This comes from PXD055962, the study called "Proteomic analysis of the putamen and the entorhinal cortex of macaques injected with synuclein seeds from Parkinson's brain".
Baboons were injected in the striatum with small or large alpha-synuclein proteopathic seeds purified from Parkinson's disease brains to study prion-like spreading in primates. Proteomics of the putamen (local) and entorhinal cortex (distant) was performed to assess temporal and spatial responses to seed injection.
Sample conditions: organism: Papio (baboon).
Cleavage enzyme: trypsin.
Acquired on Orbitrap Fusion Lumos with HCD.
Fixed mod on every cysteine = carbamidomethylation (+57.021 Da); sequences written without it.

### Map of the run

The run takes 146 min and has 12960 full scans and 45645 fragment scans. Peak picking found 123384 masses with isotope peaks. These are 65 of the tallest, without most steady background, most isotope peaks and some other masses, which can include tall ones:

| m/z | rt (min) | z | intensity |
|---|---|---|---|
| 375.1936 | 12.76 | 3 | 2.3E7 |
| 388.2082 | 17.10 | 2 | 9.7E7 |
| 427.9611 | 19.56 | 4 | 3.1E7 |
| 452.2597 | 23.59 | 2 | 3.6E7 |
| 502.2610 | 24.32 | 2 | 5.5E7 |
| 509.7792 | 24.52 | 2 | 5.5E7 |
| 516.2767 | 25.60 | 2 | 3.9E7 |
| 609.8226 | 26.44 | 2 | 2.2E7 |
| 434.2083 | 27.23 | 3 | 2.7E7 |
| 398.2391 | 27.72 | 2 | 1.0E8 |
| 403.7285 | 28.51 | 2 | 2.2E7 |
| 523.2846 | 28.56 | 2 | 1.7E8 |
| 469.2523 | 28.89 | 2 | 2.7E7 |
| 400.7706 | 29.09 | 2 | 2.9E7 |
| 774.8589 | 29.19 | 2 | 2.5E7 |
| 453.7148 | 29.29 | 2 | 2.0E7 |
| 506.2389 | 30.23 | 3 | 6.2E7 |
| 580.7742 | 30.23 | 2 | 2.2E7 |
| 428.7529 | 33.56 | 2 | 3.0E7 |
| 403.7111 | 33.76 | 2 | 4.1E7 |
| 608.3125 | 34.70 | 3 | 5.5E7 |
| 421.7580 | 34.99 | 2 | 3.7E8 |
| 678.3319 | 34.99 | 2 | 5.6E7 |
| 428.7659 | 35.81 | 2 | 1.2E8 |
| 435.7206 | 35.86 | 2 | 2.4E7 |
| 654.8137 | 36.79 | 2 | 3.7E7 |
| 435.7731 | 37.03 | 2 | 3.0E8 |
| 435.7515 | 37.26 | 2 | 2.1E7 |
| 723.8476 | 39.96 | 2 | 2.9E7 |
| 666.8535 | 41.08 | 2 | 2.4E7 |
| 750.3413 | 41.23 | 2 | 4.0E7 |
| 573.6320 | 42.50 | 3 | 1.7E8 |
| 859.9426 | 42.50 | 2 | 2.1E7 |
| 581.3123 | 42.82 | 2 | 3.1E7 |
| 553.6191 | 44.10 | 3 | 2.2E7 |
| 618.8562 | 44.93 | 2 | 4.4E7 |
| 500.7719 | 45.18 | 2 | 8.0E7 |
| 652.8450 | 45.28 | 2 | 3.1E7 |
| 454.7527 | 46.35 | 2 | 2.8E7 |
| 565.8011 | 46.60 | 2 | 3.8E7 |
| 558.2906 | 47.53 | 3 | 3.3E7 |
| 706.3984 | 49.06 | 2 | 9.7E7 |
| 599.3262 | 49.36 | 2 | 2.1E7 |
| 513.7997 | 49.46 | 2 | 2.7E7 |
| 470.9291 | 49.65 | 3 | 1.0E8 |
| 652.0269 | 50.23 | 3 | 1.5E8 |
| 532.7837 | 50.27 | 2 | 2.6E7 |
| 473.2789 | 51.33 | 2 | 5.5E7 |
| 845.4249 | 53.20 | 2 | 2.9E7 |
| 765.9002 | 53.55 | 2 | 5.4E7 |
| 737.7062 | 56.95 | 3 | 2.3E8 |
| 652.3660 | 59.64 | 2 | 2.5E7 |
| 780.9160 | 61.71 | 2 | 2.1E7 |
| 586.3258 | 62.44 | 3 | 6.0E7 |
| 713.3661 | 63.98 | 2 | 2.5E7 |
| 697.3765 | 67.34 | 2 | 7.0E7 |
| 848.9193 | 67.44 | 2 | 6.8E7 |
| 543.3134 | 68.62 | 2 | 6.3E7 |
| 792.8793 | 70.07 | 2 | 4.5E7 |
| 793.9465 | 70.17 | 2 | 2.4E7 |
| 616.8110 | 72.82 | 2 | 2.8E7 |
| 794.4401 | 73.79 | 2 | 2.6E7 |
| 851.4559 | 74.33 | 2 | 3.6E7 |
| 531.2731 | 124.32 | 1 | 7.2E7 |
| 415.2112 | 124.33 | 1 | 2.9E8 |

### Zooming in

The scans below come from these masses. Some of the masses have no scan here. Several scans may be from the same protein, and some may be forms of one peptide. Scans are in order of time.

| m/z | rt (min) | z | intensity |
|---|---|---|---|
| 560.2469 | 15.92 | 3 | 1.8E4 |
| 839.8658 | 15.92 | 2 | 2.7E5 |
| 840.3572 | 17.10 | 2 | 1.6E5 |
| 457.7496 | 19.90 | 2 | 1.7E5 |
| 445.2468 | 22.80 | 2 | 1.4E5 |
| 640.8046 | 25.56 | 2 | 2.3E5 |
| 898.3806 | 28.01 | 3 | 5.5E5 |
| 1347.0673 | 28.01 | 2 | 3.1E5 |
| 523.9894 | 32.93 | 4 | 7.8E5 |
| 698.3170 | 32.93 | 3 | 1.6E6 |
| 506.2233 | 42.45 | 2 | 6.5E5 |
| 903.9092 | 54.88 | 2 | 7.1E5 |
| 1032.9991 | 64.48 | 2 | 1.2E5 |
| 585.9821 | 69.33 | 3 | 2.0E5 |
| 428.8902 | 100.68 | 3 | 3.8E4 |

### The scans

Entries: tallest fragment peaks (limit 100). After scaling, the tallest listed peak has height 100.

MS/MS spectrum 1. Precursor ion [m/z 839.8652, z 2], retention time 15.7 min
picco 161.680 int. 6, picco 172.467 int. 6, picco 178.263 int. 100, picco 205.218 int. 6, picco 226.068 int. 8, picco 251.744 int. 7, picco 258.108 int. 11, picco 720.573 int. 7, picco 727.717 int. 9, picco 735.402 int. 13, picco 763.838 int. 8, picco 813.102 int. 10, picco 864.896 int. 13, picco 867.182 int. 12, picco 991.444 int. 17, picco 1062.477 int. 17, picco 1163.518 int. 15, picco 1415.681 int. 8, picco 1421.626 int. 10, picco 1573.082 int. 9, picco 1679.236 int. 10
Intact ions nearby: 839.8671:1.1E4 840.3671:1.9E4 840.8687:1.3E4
Putative peptide: EQGSNTAAENTGTNER
Assignment confidence: 90%
From: Ig-like domain-containing protein (A0A8I5N554, Papio anubis)
Interpreted peaks: [(258.108, "b2"), (991.444, "y9"), (1062.477, "y10"), (1163.518, "y11"), (1421.626, "y14")]

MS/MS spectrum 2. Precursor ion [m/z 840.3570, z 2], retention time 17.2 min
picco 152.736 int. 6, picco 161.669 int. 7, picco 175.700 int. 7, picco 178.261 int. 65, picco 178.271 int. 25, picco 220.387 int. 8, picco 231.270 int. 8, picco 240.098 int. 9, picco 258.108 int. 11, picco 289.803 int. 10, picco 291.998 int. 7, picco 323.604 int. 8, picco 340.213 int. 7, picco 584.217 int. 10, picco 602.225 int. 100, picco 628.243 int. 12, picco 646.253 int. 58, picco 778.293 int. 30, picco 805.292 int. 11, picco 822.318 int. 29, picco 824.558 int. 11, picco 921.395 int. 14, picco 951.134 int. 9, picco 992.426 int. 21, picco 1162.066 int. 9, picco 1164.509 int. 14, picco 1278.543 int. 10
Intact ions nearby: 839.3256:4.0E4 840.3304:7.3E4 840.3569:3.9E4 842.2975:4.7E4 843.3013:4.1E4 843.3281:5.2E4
Putative peptide: EQGSNTAAEN[Deamidated]TGTNER
Assignment confidence: 45%
Next best: EQGSNTAAENTGTN[Deamidated]ER, probability 35%
Same sequence; the site is what is uncertain.
From: Ig-like domain-containing protein (A0A8I5N554, Papio anubis), if the peptide is right
Interpreted peaks (first sequence): [(240.098, "b2-H2O"), (258.108, "b2"), (921.395, "y8"), (992.426, "y9"), (1164.509, "y11"), (1278.543, "y12")]

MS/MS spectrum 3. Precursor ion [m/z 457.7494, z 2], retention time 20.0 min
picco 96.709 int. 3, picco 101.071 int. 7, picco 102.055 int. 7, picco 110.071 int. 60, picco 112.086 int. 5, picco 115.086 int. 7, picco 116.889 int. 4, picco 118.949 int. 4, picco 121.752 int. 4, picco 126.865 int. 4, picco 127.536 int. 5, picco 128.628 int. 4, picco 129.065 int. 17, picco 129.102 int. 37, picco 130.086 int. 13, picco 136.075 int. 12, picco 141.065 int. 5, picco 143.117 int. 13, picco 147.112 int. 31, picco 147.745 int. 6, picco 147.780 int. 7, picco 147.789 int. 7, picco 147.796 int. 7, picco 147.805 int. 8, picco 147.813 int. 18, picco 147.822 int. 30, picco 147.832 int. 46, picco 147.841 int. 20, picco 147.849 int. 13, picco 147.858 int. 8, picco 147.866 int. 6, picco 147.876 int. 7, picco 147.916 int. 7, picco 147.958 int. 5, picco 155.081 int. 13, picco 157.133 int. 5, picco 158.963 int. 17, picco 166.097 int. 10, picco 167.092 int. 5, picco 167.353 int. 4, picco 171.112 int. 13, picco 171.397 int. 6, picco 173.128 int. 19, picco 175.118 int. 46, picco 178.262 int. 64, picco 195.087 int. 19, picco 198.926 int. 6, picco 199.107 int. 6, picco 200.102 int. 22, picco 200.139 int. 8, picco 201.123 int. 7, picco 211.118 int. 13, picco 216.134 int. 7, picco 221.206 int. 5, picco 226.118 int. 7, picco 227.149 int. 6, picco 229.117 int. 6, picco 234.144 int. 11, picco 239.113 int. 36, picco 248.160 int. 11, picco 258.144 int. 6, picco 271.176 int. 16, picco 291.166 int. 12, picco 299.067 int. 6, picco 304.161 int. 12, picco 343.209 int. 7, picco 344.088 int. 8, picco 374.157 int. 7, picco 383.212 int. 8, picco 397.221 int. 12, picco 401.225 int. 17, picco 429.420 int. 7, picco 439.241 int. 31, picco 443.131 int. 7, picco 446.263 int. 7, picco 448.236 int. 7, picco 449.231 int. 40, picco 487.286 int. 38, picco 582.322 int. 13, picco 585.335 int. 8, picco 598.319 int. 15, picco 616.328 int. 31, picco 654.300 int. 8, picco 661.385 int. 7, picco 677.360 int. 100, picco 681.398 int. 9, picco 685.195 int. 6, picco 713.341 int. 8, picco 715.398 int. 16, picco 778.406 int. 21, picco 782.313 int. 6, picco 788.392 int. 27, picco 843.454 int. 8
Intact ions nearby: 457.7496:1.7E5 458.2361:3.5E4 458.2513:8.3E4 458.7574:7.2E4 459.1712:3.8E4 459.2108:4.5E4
Putative peptide: AGAVEPVGSK
Assignment confidence: 99%
From: D-beta-hydroxybutyrate dehydrogenase, mitochondrial (A0A096MWH2, Papio anubis)
Interpreted peaks: [(101.071, "a2"), (102.055, "immonium E"), (129.065, "b2"), (129.102, "y1-H2O"), (130.086, "y1-NH3"), (147.112, "y1"), (200.102, "b3"), (216.134, "y2-H2O"), (234.144, "y2"), (291.166, "y3"), (487.286, "y5"), (598.319, "y6-H2O"), (616.328, "y6"), (715.398, "y7"), (843.454, "y9")]

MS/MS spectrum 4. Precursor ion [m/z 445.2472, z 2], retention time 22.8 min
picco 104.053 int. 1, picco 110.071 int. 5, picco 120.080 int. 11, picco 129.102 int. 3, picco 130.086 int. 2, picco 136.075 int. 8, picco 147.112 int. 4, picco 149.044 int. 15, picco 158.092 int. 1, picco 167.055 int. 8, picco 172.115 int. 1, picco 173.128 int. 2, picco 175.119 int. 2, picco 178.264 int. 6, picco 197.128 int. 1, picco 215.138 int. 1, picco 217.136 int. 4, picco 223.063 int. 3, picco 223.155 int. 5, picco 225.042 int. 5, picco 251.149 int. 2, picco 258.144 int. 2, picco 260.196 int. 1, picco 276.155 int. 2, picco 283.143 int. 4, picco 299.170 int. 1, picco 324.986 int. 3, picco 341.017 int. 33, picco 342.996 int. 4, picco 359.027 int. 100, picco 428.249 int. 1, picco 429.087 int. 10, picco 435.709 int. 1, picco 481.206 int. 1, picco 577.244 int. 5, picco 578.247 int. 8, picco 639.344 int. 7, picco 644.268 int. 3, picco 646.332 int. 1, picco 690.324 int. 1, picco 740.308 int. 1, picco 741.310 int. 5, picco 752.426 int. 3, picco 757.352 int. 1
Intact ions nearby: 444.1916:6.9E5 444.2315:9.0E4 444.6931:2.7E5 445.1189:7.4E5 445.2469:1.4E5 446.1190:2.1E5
Putative peptide: HIYLSTR
Assignment confidence: 90%
From: NADH-cytochrome b5 reductase (CYB5R1, A0A2I3MEC6, Papio anubis)
Interpreted peaks: [(110.071, "immonium H"), (136.075, "immonium Y"), (158.092, "y1-NH3"), (175.119, "y1"), (223.155, "a2"), (251.149, "b2"), (639.344, "y5"), (752.426, "y6")]

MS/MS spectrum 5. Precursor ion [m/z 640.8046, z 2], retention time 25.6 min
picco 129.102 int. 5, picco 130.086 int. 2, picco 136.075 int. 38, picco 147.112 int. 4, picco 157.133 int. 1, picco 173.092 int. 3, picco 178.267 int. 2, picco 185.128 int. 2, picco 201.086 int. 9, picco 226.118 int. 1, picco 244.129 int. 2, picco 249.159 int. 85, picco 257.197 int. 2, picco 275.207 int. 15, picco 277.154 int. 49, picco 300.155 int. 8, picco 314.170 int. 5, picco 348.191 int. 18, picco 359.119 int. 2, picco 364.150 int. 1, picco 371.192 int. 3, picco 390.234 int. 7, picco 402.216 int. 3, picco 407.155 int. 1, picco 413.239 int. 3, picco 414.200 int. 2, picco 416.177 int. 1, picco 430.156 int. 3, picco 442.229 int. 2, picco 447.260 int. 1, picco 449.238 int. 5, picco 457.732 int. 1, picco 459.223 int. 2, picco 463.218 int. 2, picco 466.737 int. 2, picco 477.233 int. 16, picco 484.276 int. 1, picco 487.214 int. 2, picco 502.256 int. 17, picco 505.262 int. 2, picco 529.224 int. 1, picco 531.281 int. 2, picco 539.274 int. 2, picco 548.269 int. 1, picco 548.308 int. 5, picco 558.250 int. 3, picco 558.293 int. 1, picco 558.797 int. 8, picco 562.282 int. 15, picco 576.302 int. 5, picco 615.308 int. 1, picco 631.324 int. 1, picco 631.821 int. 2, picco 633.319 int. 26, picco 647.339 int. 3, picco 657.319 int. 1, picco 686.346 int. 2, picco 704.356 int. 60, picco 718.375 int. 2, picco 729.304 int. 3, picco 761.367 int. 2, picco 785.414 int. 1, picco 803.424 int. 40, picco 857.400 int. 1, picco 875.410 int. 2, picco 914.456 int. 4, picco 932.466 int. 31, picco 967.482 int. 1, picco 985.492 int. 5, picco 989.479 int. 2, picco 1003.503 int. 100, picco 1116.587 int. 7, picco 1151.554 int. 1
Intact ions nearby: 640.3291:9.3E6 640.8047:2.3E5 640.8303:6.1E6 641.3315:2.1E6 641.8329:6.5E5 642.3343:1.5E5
Putative peptide: YQDLGAHYSAR
Assignment confidence: 98%
From: NADH dehydrogenase [ubiquinone] 1 beta subcomplex subunit 10 (NDUFB10, A0A096NKY8, Papio anubis)
Interpreted peaks: [(136.075, "immonium Y"), (407.155, "b3"), (761.367, "y7"), (989.479, "y9")]
Further peaks fit a co-eluting peptide: YLAEVAAGDDKK, charge 2, m/z 640.33; its peaks: y1 147.112, y2 275.207, b2 277.154, b3 348.191, y3 390.234, b4 477.233, y4 505.262, y5 562.282, b5 576.302, y6 633.319, b6 647.339, y7 704.356, b7 718.375, y8 803.424, y9 932.466, y10 1003.503, y11 1116.587

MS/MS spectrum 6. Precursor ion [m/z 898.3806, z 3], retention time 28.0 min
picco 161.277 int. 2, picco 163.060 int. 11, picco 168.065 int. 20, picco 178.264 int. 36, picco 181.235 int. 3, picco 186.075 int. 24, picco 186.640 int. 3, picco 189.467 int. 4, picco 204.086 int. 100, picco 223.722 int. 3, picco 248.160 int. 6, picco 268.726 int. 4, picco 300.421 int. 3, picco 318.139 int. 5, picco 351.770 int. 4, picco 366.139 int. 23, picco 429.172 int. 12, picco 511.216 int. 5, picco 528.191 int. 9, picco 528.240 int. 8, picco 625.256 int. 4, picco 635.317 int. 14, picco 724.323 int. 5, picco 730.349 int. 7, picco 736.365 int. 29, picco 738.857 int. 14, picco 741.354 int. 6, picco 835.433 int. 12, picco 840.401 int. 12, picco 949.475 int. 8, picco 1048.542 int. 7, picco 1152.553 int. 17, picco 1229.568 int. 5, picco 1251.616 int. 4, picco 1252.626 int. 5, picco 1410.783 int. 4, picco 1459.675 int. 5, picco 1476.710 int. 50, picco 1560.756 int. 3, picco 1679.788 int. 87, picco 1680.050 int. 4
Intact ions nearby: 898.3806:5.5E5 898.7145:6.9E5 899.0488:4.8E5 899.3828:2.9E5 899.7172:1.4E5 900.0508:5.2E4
Putative peptide: ADNQVN[Glycan:HexNAc2Hex5]VTCQVTK
Assignment confidence: 90%
From: Ig-like domain-containing protein (A0A8I5N554, Papio anubis)
Interpreted peaks: [(168.065, "ox HexNAc-2H2O"), (186.075, "ox HexNAc-H2O"), (204.086, "ox HexNAc"), (248.160, "y2"), (366.139, "ox HexHexNAc"), (429.172, "b4"), (511.216, "b5-NH3"), (528.191, "ox Hex2HexNAc"), (528.240, "b5"), (625.256, "b6-NH3"), (635.317, "y5"), (724.323, "b7-NH3"), (736.365, "y6"), (738.857, "Y0(2+)"), (741.354, "b7"), (835.433, "y7"), (840.401, "Y1(2+)"), (949.475, "y8"), (1048.542, "y9"), (1476.710, "Y0"), (1679.788, "Y1")]

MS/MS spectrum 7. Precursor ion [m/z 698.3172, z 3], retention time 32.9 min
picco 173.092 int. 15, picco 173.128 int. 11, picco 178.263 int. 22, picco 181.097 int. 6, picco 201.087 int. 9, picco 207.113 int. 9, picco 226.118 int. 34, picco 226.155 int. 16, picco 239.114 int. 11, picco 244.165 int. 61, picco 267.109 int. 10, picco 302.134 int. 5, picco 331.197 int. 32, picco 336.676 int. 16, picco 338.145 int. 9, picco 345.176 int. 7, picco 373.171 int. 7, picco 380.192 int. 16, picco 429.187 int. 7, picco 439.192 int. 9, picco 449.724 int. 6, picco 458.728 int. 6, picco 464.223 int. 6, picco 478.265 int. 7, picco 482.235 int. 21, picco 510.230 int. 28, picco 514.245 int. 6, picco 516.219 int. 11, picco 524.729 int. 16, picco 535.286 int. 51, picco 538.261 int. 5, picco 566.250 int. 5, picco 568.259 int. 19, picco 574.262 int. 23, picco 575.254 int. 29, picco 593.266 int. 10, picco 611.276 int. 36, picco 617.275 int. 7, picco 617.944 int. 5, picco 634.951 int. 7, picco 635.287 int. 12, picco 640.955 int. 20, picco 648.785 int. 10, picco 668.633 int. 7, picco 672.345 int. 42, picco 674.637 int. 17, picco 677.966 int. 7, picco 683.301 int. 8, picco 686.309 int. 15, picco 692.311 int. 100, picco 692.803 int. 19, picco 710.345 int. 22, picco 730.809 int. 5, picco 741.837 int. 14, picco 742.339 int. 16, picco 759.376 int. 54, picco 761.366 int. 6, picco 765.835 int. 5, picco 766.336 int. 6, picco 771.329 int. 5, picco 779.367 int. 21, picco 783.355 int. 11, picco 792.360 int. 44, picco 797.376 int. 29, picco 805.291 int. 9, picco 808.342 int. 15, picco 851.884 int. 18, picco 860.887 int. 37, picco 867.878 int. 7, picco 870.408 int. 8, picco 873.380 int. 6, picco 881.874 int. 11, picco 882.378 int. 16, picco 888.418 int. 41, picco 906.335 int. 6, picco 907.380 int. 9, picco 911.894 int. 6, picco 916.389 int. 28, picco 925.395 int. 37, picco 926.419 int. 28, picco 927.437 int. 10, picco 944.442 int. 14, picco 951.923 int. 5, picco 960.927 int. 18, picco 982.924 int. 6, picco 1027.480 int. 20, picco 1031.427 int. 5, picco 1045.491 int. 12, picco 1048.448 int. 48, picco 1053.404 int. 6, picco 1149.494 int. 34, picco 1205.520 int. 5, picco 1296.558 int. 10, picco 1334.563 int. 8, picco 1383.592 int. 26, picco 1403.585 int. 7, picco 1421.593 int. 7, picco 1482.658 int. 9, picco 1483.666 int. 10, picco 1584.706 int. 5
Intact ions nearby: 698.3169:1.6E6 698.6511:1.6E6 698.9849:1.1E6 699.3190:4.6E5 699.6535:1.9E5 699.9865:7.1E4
Putative peptide: ATAEHTVSFTCESHGFSPK
Assignment confidence: 99%
From: a variant or close relative of Ig-like domain-containing protein (A0A8I5N554, Papio anubis)
Interpreted peaks: [(173.092, "b2"), (201.087, "int. AE"), (226.118, "b3-H2O"), (226.155, "y2-H2O"), (239.114, "int. HT"), (244.165, "y2"), (267.109, "int. EH"), (302.134, "int. TAE"), (331.197, "y3"), (336.676, "y6(2+)"), (338.145, "int. AEH"), (345.176, "a4"), (373.171, "b4"), (380.192, "y7(2+)"), (429.187, "int. SHGF"), (439.192, "int. TAEH"), (478.265, "y4"), (482.235, "a5"), (510.230, "b5"), (514.245, "b10-H2O(2+)"), (516.219, "y9-NH3(2+)"), (524.729, "y9(2+)"), (535.286, "y5"), (566.250, "y10-H2O(2+)"), (575.254, "y10(2+)"), (593.266, "b6-H2O"), (611.276, "b6"), (617.275, "y16(3+)"), (640.955, "y17(3+)"), (648.785, "y11(2+)"), (672.345, "y6"), (674.637, "y18(3+)"), (683.301, "y12-H2O(2+)"), (710.345, "b7"), (741.837, "y13(2+)"), (742.339, "y13(2+)+i"), (759.376, "y7"), (779.367, "b8-H2O"), (783.355, "y14-H2O(2+)"), (792.360, "y14(2+)"), (797.376, "b8"), (808.342, "b15(2+)"), (851.884, "y15-H2O(2+)"), (860.887, "y15(2+)"), (870.408, "y8-H2O"), (881.874, "b16(2+)"), (882.378, "b16(2+)+i"), (888.418, "y8"), (916.389, "b17-H2O(2+)"), (925.395, "b17(2+)"), (944.442, "b9"), (951.923, "y17-H2O(2+)"), (960.927, "y17(2+)"), (1027.480, "b10-H2O"), (1031.427, "y9-NH3"), (1045.491, "b10"), (1048.448, "y9"), (1149.494, "y10"), (1205.520, "b11"), (1296.558, "y11"), (1334.563, "b12"), (1383.592, "y12"), (1403.585, "b13-H2O"), (1421.593, "b13"), (1482.658, "y13"), (1483.666, "y13+i")]

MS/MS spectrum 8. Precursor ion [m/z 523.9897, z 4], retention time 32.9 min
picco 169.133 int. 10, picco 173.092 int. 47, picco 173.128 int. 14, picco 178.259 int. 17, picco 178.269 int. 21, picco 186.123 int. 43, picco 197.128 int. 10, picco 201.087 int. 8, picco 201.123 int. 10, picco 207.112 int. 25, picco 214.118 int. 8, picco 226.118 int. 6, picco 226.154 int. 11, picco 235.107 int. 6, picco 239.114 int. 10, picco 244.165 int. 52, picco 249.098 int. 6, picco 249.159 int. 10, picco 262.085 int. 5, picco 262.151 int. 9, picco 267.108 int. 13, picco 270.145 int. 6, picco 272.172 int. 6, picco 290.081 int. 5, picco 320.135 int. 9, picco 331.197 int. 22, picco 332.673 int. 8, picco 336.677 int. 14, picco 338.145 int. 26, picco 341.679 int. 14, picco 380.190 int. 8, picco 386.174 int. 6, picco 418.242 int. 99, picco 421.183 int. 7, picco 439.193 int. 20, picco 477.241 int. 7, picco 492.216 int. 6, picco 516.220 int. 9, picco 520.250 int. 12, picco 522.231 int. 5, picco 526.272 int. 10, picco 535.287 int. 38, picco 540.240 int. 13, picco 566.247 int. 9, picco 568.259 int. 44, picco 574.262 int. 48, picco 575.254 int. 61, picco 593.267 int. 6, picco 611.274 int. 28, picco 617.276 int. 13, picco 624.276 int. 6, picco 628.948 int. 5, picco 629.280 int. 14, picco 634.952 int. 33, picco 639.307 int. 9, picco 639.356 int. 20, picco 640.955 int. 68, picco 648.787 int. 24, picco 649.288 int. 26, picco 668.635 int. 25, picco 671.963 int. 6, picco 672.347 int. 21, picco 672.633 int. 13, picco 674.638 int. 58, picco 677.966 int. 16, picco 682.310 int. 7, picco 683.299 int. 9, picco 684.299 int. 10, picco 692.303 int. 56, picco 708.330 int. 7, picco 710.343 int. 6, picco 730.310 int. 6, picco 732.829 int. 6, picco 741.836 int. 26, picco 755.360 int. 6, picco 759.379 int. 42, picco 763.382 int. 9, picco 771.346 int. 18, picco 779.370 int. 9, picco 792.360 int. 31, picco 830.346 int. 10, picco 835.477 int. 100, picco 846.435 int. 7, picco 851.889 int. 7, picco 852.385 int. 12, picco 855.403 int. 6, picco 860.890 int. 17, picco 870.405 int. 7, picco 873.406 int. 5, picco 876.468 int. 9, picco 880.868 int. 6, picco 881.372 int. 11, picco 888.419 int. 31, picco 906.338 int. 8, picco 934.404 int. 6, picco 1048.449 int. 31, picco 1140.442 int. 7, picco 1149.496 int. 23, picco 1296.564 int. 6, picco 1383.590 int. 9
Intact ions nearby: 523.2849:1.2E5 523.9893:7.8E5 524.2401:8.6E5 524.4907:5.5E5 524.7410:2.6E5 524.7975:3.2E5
Same neutral mass as scan 7, in a different charge state and at about the same time. Shared peaks include that scan's y11, y11(2+), y12, y13(2+), y14(2+), y15(2+), y17(3+) and y18(3+).
Putative peptide: ATAEHTVSFTCESHGFSPK
Assignment confidence: 99%
From: a variant or close relative of Ig-like domain-containing protein (A0A8I5N554, Papio anubis)
Interpreted peaks: [(173.092, "b2"), (173.128, "int. TV-CO"), (201.087, "int. AE"), (201.123, "int. TV"), (207.112, "int. SF-CO"), (226.118, "b3-H2O"), (226.154, "y2-H2O"), (235.107, "int. SF"), (239.114, "int. HT"), (244.165, "y2"), (249.098, "int. EH-H2O"), (262.085, "int. TC"), (267.108, "int. EH"), (290.081, "int. CE"), (320.135, "int. AEH-H2O"), (331.197, "y3"), (336.677, "y6(2+)"), (338.145, "int. AEH"), (380.190, "y7(2+)"), (439.193, "int. TAEH"), (492.216, "b5-H2O"), (516.220, "y9-NH3(2+)"), (535.287, "y5"), (566.247, "y10-H2O(2+)"), (574.262, "y15(3+)"), (575.254, "y10(2+)"), (593.267, "b6-H2O"), (611.274, "b6"), (640.955, "y17(3+)"), (648.787, "y11(2+)"), (649.288, "y11(2+)+i"), (672.347, "y6"), (674.638, "y18(3+)"), (683.299, "y12-H2O(2+)"), (692.303, "y12(2+)"), (710.343, "b7"), (732.829, "y13-H2O(2+)"), (741.836, "y13(2+)"), (759.379, "y7"), (779.370, "b8-H2O"), (792.360, "y14(2+)"), (851.889, "y15-H2O(2+)"), (852.385, "y15-H2O(2+)+i"), (860.890, "y15(2+)"), (870.405, "y8-H2O"), (888.419, "y8"), (1048.449, "y9"), (1149.496, "y10"), (1296.564, "y11"), (1383.590, "y12")]

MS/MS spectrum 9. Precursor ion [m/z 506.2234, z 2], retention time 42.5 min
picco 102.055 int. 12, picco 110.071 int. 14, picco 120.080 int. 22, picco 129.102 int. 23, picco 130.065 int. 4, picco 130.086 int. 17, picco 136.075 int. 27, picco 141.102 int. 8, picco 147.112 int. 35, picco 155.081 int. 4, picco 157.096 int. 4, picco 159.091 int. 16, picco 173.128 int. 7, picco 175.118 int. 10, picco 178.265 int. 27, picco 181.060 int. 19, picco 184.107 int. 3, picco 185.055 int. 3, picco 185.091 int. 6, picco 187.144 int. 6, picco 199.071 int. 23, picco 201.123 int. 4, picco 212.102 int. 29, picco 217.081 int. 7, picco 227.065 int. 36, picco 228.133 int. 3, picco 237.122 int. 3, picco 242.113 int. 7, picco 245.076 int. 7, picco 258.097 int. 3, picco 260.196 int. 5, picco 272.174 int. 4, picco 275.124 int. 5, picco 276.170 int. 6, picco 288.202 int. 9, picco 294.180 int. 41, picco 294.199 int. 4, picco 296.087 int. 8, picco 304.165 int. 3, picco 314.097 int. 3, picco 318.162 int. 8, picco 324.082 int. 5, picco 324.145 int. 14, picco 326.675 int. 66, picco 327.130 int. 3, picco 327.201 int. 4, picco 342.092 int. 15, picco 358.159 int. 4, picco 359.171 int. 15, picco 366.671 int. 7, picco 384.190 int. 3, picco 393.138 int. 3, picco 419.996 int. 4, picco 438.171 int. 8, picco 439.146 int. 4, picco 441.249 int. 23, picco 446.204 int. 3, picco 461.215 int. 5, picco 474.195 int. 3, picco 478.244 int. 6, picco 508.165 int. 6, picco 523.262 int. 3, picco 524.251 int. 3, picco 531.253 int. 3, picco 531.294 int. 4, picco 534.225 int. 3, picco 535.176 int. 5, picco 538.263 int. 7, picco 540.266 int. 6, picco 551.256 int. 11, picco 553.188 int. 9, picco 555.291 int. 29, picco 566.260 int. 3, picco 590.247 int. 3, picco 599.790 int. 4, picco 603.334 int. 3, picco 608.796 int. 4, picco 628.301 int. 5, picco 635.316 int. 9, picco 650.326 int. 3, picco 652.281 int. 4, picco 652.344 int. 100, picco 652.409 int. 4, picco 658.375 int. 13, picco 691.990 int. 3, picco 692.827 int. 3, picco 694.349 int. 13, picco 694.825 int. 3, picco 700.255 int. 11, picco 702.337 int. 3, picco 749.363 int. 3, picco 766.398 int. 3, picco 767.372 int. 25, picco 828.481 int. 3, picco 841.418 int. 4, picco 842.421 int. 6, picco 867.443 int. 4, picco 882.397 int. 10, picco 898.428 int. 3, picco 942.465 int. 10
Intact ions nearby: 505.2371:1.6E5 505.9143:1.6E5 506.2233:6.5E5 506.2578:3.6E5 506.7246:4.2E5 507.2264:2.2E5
Putative peptide: EDDPNFFK
Assignment confidence: 99%
From: Glutamate dehydrogenase 1, mitochondrial (GLUD1, A0A8I5N529, Papio anubis)
Interpreted peaks: [(102.055, "a1"), (120.080, "immonium F"), (129.102, "y1-H2O"), (130.086, "y1-NH3"), (147.112, "y1"), (184.107, "int. PN-CO"), (212.102, "int. PN"), (217.081, "a2"), (227.065, "b2-H2O"), (245.076, "b2"), (276.170, "y2-H2O"), (294.180, "y2"), (318.162, "y5-NH3(2+)"), (326.675, "y5(2+)"), (327.130, "int. DPN"), (342.092, "b3-H2O"), (359.171, "int. PNF"), (384.190, "y6(2+)"), (439.146, "b4-H2O"), (441.249, "y3"), (474.195, "int. DPNF"), (538.263, "y4-NH3"), (553.188, "b5-H2O"), (555.291, "y4"), (635.316, "y5-NH3"), (652.344, "y5"), (700.255, "b6-H2O"), (749.363, "y6-H2O"), (767.372, "y6"), (882.397, "y7")]

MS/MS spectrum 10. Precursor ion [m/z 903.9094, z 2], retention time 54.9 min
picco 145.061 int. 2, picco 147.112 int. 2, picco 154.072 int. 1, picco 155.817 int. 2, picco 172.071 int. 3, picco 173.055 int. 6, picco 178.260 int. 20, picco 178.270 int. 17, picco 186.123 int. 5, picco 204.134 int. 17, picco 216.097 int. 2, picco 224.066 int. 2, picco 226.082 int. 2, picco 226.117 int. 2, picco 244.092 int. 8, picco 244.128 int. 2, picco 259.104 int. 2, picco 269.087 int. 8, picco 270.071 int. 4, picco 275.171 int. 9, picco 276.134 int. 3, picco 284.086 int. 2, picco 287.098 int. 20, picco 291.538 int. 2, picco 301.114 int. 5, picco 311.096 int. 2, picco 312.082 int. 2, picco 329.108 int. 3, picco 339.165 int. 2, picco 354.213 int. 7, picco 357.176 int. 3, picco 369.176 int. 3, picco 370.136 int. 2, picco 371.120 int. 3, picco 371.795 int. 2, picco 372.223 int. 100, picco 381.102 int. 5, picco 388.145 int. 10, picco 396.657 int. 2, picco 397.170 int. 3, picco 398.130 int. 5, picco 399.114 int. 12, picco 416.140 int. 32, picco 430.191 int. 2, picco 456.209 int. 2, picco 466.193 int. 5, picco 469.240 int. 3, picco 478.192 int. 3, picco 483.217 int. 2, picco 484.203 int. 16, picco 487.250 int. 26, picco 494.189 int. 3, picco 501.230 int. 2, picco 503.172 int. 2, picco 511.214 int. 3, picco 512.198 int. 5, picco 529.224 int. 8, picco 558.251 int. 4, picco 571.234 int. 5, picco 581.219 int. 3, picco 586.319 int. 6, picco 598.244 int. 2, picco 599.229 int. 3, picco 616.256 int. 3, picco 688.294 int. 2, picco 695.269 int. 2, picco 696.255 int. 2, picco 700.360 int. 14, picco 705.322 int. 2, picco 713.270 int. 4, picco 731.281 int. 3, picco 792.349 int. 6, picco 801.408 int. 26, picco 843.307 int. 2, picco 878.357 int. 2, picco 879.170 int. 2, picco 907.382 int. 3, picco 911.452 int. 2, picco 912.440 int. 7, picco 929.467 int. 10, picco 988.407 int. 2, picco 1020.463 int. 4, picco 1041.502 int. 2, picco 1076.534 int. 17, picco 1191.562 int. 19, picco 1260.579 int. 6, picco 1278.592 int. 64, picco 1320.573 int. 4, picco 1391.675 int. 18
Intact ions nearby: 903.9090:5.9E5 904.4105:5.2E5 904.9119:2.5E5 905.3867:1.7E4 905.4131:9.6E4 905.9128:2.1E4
Putative peptide: N[Deamidated]GNELSDFQTNVDPAGK
Assignment confidence: 85%
Next best: NGN[Deamidated]ELSDFQTNVDPAGK, probability 10%
Same sequence; the site is what is uncertain.
From: Ig-like domain-containing protein (A0A8I5N554, Papio anubis)
Interpreted peaks (first sequence): [(145.061, "a2"), (147.112, "y1"), (172.071, "int. GN"), (173.055, "b2"), (186.123, "y2-H2O"), (204.134, "y2"), (216.097, "int. TN"), (226.082, "int. NE-H2O"), (226.117, "int. PAG"), (244.092, "int. NE"), (259.104, "a3"), (269.087, "b3-H2O"), (270.071, "b3-NH3"), (275.171, "y3"), (276.134, "int. FQ"), (287.098, "b3"), (301.114, "int. GNE"), (339.165, "int. NEL-H2O"), (354.213, "y4-H2O"), (357.176, "int. NEL"), (372.223, "y4"), (388.145, "a4"), (398.130, "b4-H2O"), (399.114, "b4-NH3"), (416.140, "b4"), (430.191, "int. TNVD"), (469.240, "y5-H2O"), (478.192, "int. SDFQ"), (487.250, "y5"), (501.230, "a5"), (511.214, "b5-H2O"), (512.198, "b5-NH3"), (529.224, "b5"), (586.319, "y6"), (598.244, "b6-H2O"), (599.229, "b6-NH3"), (616.256, "b6"), (700.360, "y7"), (713.270, "b7-H2O"), (731.281, "b7"), (801.408, "y8"), (878.357, "b8"), (911.452, "y9-H2O"), (912.440, "y9-NH3"), (929.467, "y9"), (988.407, "b9-H2O"), (1076.534, "y10"), (1191.562, "y11"), (1260.579, "y12-H2O"), (1278.592, "y12"), (1320.573, "b12"), (1391.675, "y13")]

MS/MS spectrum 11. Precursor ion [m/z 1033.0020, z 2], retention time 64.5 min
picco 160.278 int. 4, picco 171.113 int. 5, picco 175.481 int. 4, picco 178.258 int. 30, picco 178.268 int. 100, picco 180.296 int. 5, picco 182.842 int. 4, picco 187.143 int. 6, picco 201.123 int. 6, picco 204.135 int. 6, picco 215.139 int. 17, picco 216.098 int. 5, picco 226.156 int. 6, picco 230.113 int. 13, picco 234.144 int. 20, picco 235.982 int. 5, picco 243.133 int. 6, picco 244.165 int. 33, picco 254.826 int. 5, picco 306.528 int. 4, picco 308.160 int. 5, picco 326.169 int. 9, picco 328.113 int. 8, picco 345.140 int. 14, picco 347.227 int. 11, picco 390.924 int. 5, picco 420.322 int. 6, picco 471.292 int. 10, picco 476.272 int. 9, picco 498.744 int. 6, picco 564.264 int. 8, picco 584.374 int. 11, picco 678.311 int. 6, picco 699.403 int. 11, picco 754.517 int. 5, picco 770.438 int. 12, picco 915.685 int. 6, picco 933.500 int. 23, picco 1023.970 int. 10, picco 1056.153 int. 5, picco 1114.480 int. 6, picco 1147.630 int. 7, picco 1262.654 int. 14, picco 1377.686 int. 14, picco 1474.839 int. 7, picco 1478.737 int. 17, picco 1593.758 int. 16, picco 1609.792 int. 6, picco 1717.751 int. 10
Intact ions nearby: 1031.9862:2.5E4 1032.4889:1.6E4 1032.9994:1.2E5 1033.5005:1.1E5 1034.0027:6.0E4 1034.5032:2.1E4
Putative peptide: EITQDTN[Deamidated]DITYADLNLPK
Assignment confidence: 99%
From: a variant or close relative of Ig-like domain-containing protein (A0A8I5N554, Papio anubis)
Interpreted peaks: [(215.139, "a2"), (226.156, "y2-H2O"), (243.133, "b2"), (244.165, "y2"), (326.169, "b3-H2O"), (345.140, "int. TQD"), (471.292, "y4"), (584.374, "y5"), (699.403, "y6"), (770.438, "y7"), (933.500, "y8"), (1114.480, "b10-H2O"), (1147.630, "y10"), (1262.654, "y11"), (1377.686, "y12"), (1478.737, "y13"), (1593.758, "y14")]

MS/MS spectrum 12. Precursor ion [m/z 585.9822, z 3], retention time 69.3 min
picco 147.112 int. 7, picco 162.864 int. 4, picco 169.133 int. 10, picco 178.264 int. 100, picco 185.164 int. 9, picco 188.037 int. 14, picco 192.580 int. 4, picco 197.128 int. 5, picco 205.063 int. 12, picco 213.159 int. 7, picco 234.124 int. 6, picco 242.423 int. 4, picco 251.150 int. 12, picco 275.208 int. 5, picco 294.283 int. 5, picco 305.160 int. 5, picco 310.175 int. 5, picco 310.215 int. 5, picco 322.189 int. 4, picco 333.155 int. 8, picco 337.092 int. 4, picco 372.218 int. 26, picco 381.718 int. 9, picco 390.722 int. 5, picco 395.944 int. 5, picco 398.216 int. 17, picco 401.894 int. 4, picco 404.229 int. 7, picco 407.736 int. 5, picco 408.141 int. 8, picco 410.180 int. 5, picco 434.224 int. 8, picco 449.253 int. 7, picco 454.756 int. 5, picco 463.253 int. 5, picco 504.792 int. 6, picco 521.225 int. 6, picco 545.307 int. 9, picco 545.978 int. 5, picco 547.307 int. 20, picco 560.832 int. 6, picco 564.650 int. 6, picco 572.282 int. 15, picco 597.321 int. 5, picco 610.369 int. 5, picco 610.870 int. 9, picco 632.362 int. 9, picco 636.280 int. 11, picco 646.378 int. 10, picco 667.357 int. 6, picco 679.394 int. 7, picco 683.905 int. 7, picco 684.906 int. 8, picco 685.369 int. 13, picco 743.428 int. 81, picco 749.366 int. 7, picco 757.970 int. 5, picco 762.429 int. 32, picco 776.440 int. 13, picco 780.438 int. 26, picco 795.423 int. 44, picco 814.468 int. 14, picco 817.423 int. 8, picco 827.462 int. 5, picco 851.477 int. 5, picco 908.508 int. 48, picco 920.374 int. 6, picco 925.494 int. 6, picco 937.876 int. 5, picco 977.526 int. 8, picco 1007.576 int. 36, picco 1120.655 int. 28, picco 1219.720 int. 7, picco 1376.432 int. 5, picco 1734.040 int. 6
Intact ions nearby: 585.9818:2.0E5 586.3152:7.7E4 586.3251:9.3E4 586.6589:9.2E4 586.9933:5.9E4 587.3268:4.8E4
Putative peptide: GM[Oxidation]GGAFVLVLYDEIKK
Assignment confidence: 70%
Next best: GM[Oxidation]GGAFVLVLYDELKK, probability 30%
These differ only by I and L, which have the same mass.
From: ADP/ATP translocase (A0A096MZH6, Papio anubis)
Interpreted peaks (first sequence): [(147.112, "y1"), (205.063, "b2"), (275.208, "y2"), (333.155, "int. GGAF"), (398.216, "y6(2+)"), (408.141, "int. YDE"), (454.756, "y7(2+)"), (521.225, "int. LYDE"), (560.832, "y9(2+)"), (564.650, "precursor-CH4SO(3+)"), (572.282, "b7-CH4SO"), (610.369, "y10(2+)"), (632.362, "y5"), (636.280, "b7"), (683.905, "y11(2+)"), (685.369, "b8-CH4SO"), (749.366, "b8"), (776.440, "y14(2+)"), (795.423, "y6"), (908.508, "y7"), (1007.576, "y8"), (1120.655, "y9"), (1219.720, "y10")]
Further peaks fit a co-eluting peptide: IHFPLATYAPVISAEK, charge 3, m/z 586.33; its peaks: b2 251.150, y4 434.224, y5 547.307, y6 646.378, b6 679.394, y7 743.428, b7 780.438, y8 814.468, y9 977.526

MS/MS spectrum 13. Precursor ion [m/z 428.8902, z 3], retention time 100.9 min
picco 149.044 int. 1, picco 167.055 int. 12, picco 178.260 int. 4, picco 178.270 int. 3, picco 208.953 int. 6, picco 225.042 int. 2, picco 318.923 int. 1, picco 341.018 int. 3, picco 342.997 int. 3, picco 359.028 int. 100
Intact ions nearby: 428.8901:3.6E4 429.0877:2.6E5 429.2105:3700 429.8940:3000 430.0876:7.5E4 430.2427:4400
Putative peptide: NNSYSLAFLAGK
Assignment confidence: 60%
From: E3 ubiquitin-protein ligase RNF169 (RNF169, A0A096N6I5, Papio anubis), if the peptide is right
Interpreted peaks: no ion series assigned

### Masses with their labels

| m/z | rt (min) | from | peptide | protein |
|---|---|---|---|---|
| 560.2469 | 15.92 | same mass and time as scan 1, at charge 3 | EQGSNTAAENTGTNER | Ig-like domain-containing protein (A0A8I5N554) |
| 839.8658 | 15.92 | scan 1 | EQGSNTAAENTGTNER | Ig-like domain-containing protein (A0A8I5N554) |
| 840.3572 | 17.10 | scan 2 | EQGSNTAAEN[Deamidated]TGTNER (only a guess) | Ig-like domain-containing protein (A0A8I5N554), if the peptide is right |
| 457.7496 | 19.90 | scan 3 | AGAVEPVGSK | D-beta-hydroxybutyrate dehydrogenase, mitochondrial (A0A096MWH2) |
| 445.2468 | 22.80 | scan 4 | HIYLSTR | CYB5R1 |
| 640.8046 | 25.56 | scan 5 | YQDLGAHYSAR | NDUFB10 |
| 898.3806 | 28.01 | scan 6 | ADNQVN[Glycan:HexNAc2Hex5]VTCQVTK | Ig-like domain-containing protein (A0A8I5N554) |
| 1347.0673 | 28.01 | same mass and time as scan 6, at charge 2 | ADNQVN[Glycan:HexNAc2Hex5]VTCQVTK | Ig-like domain-containing protein (A0A8I5N554) |
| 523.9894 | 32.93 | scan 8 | ATAEHTVSFTCESHGFSPK | a variant or close relative of Ig-like domain-containing protein (A0A8I5N554) |
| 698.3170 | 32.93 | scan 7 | ATAEHTVSFTCESHGFSPK | a variant or close relative of Ig-like domain-containing protein (A0A8I5N554) |
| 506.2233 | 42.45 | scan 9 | EDDPNFFK | GLUD1 |
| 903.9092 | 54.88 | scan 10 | N[Deamidated]GNELSDFQTNVDPAGK (site uncertain) | Ig-like domain-containing protein (A0A8I5N554) |
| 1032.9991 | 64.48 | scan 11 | EITQDTN[Deamidated]DITYADLNLPK | a variant or close relative of Ig-like domain-containing protein (A0A8I5N554) |
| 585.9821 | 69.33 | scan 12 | GM[Oxidation]GGAFVLVLYDEIKK (I or L uncertain) | ADP/ATP translocase (A0A096MZH6) |
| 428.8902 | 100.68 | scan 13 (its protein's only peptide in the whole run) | NNSYSLAFLAGK (uncertain) | RNF169, if the peptide is right (rests on one peptide) |

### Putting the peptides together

- Scans 1, 6, 7, 8, 10 and 11: 5 peptides of Ig-like domain-containing protein (A0A8I5N554, Papio anubis) or of its close relatives. Scan 2 may belong here too.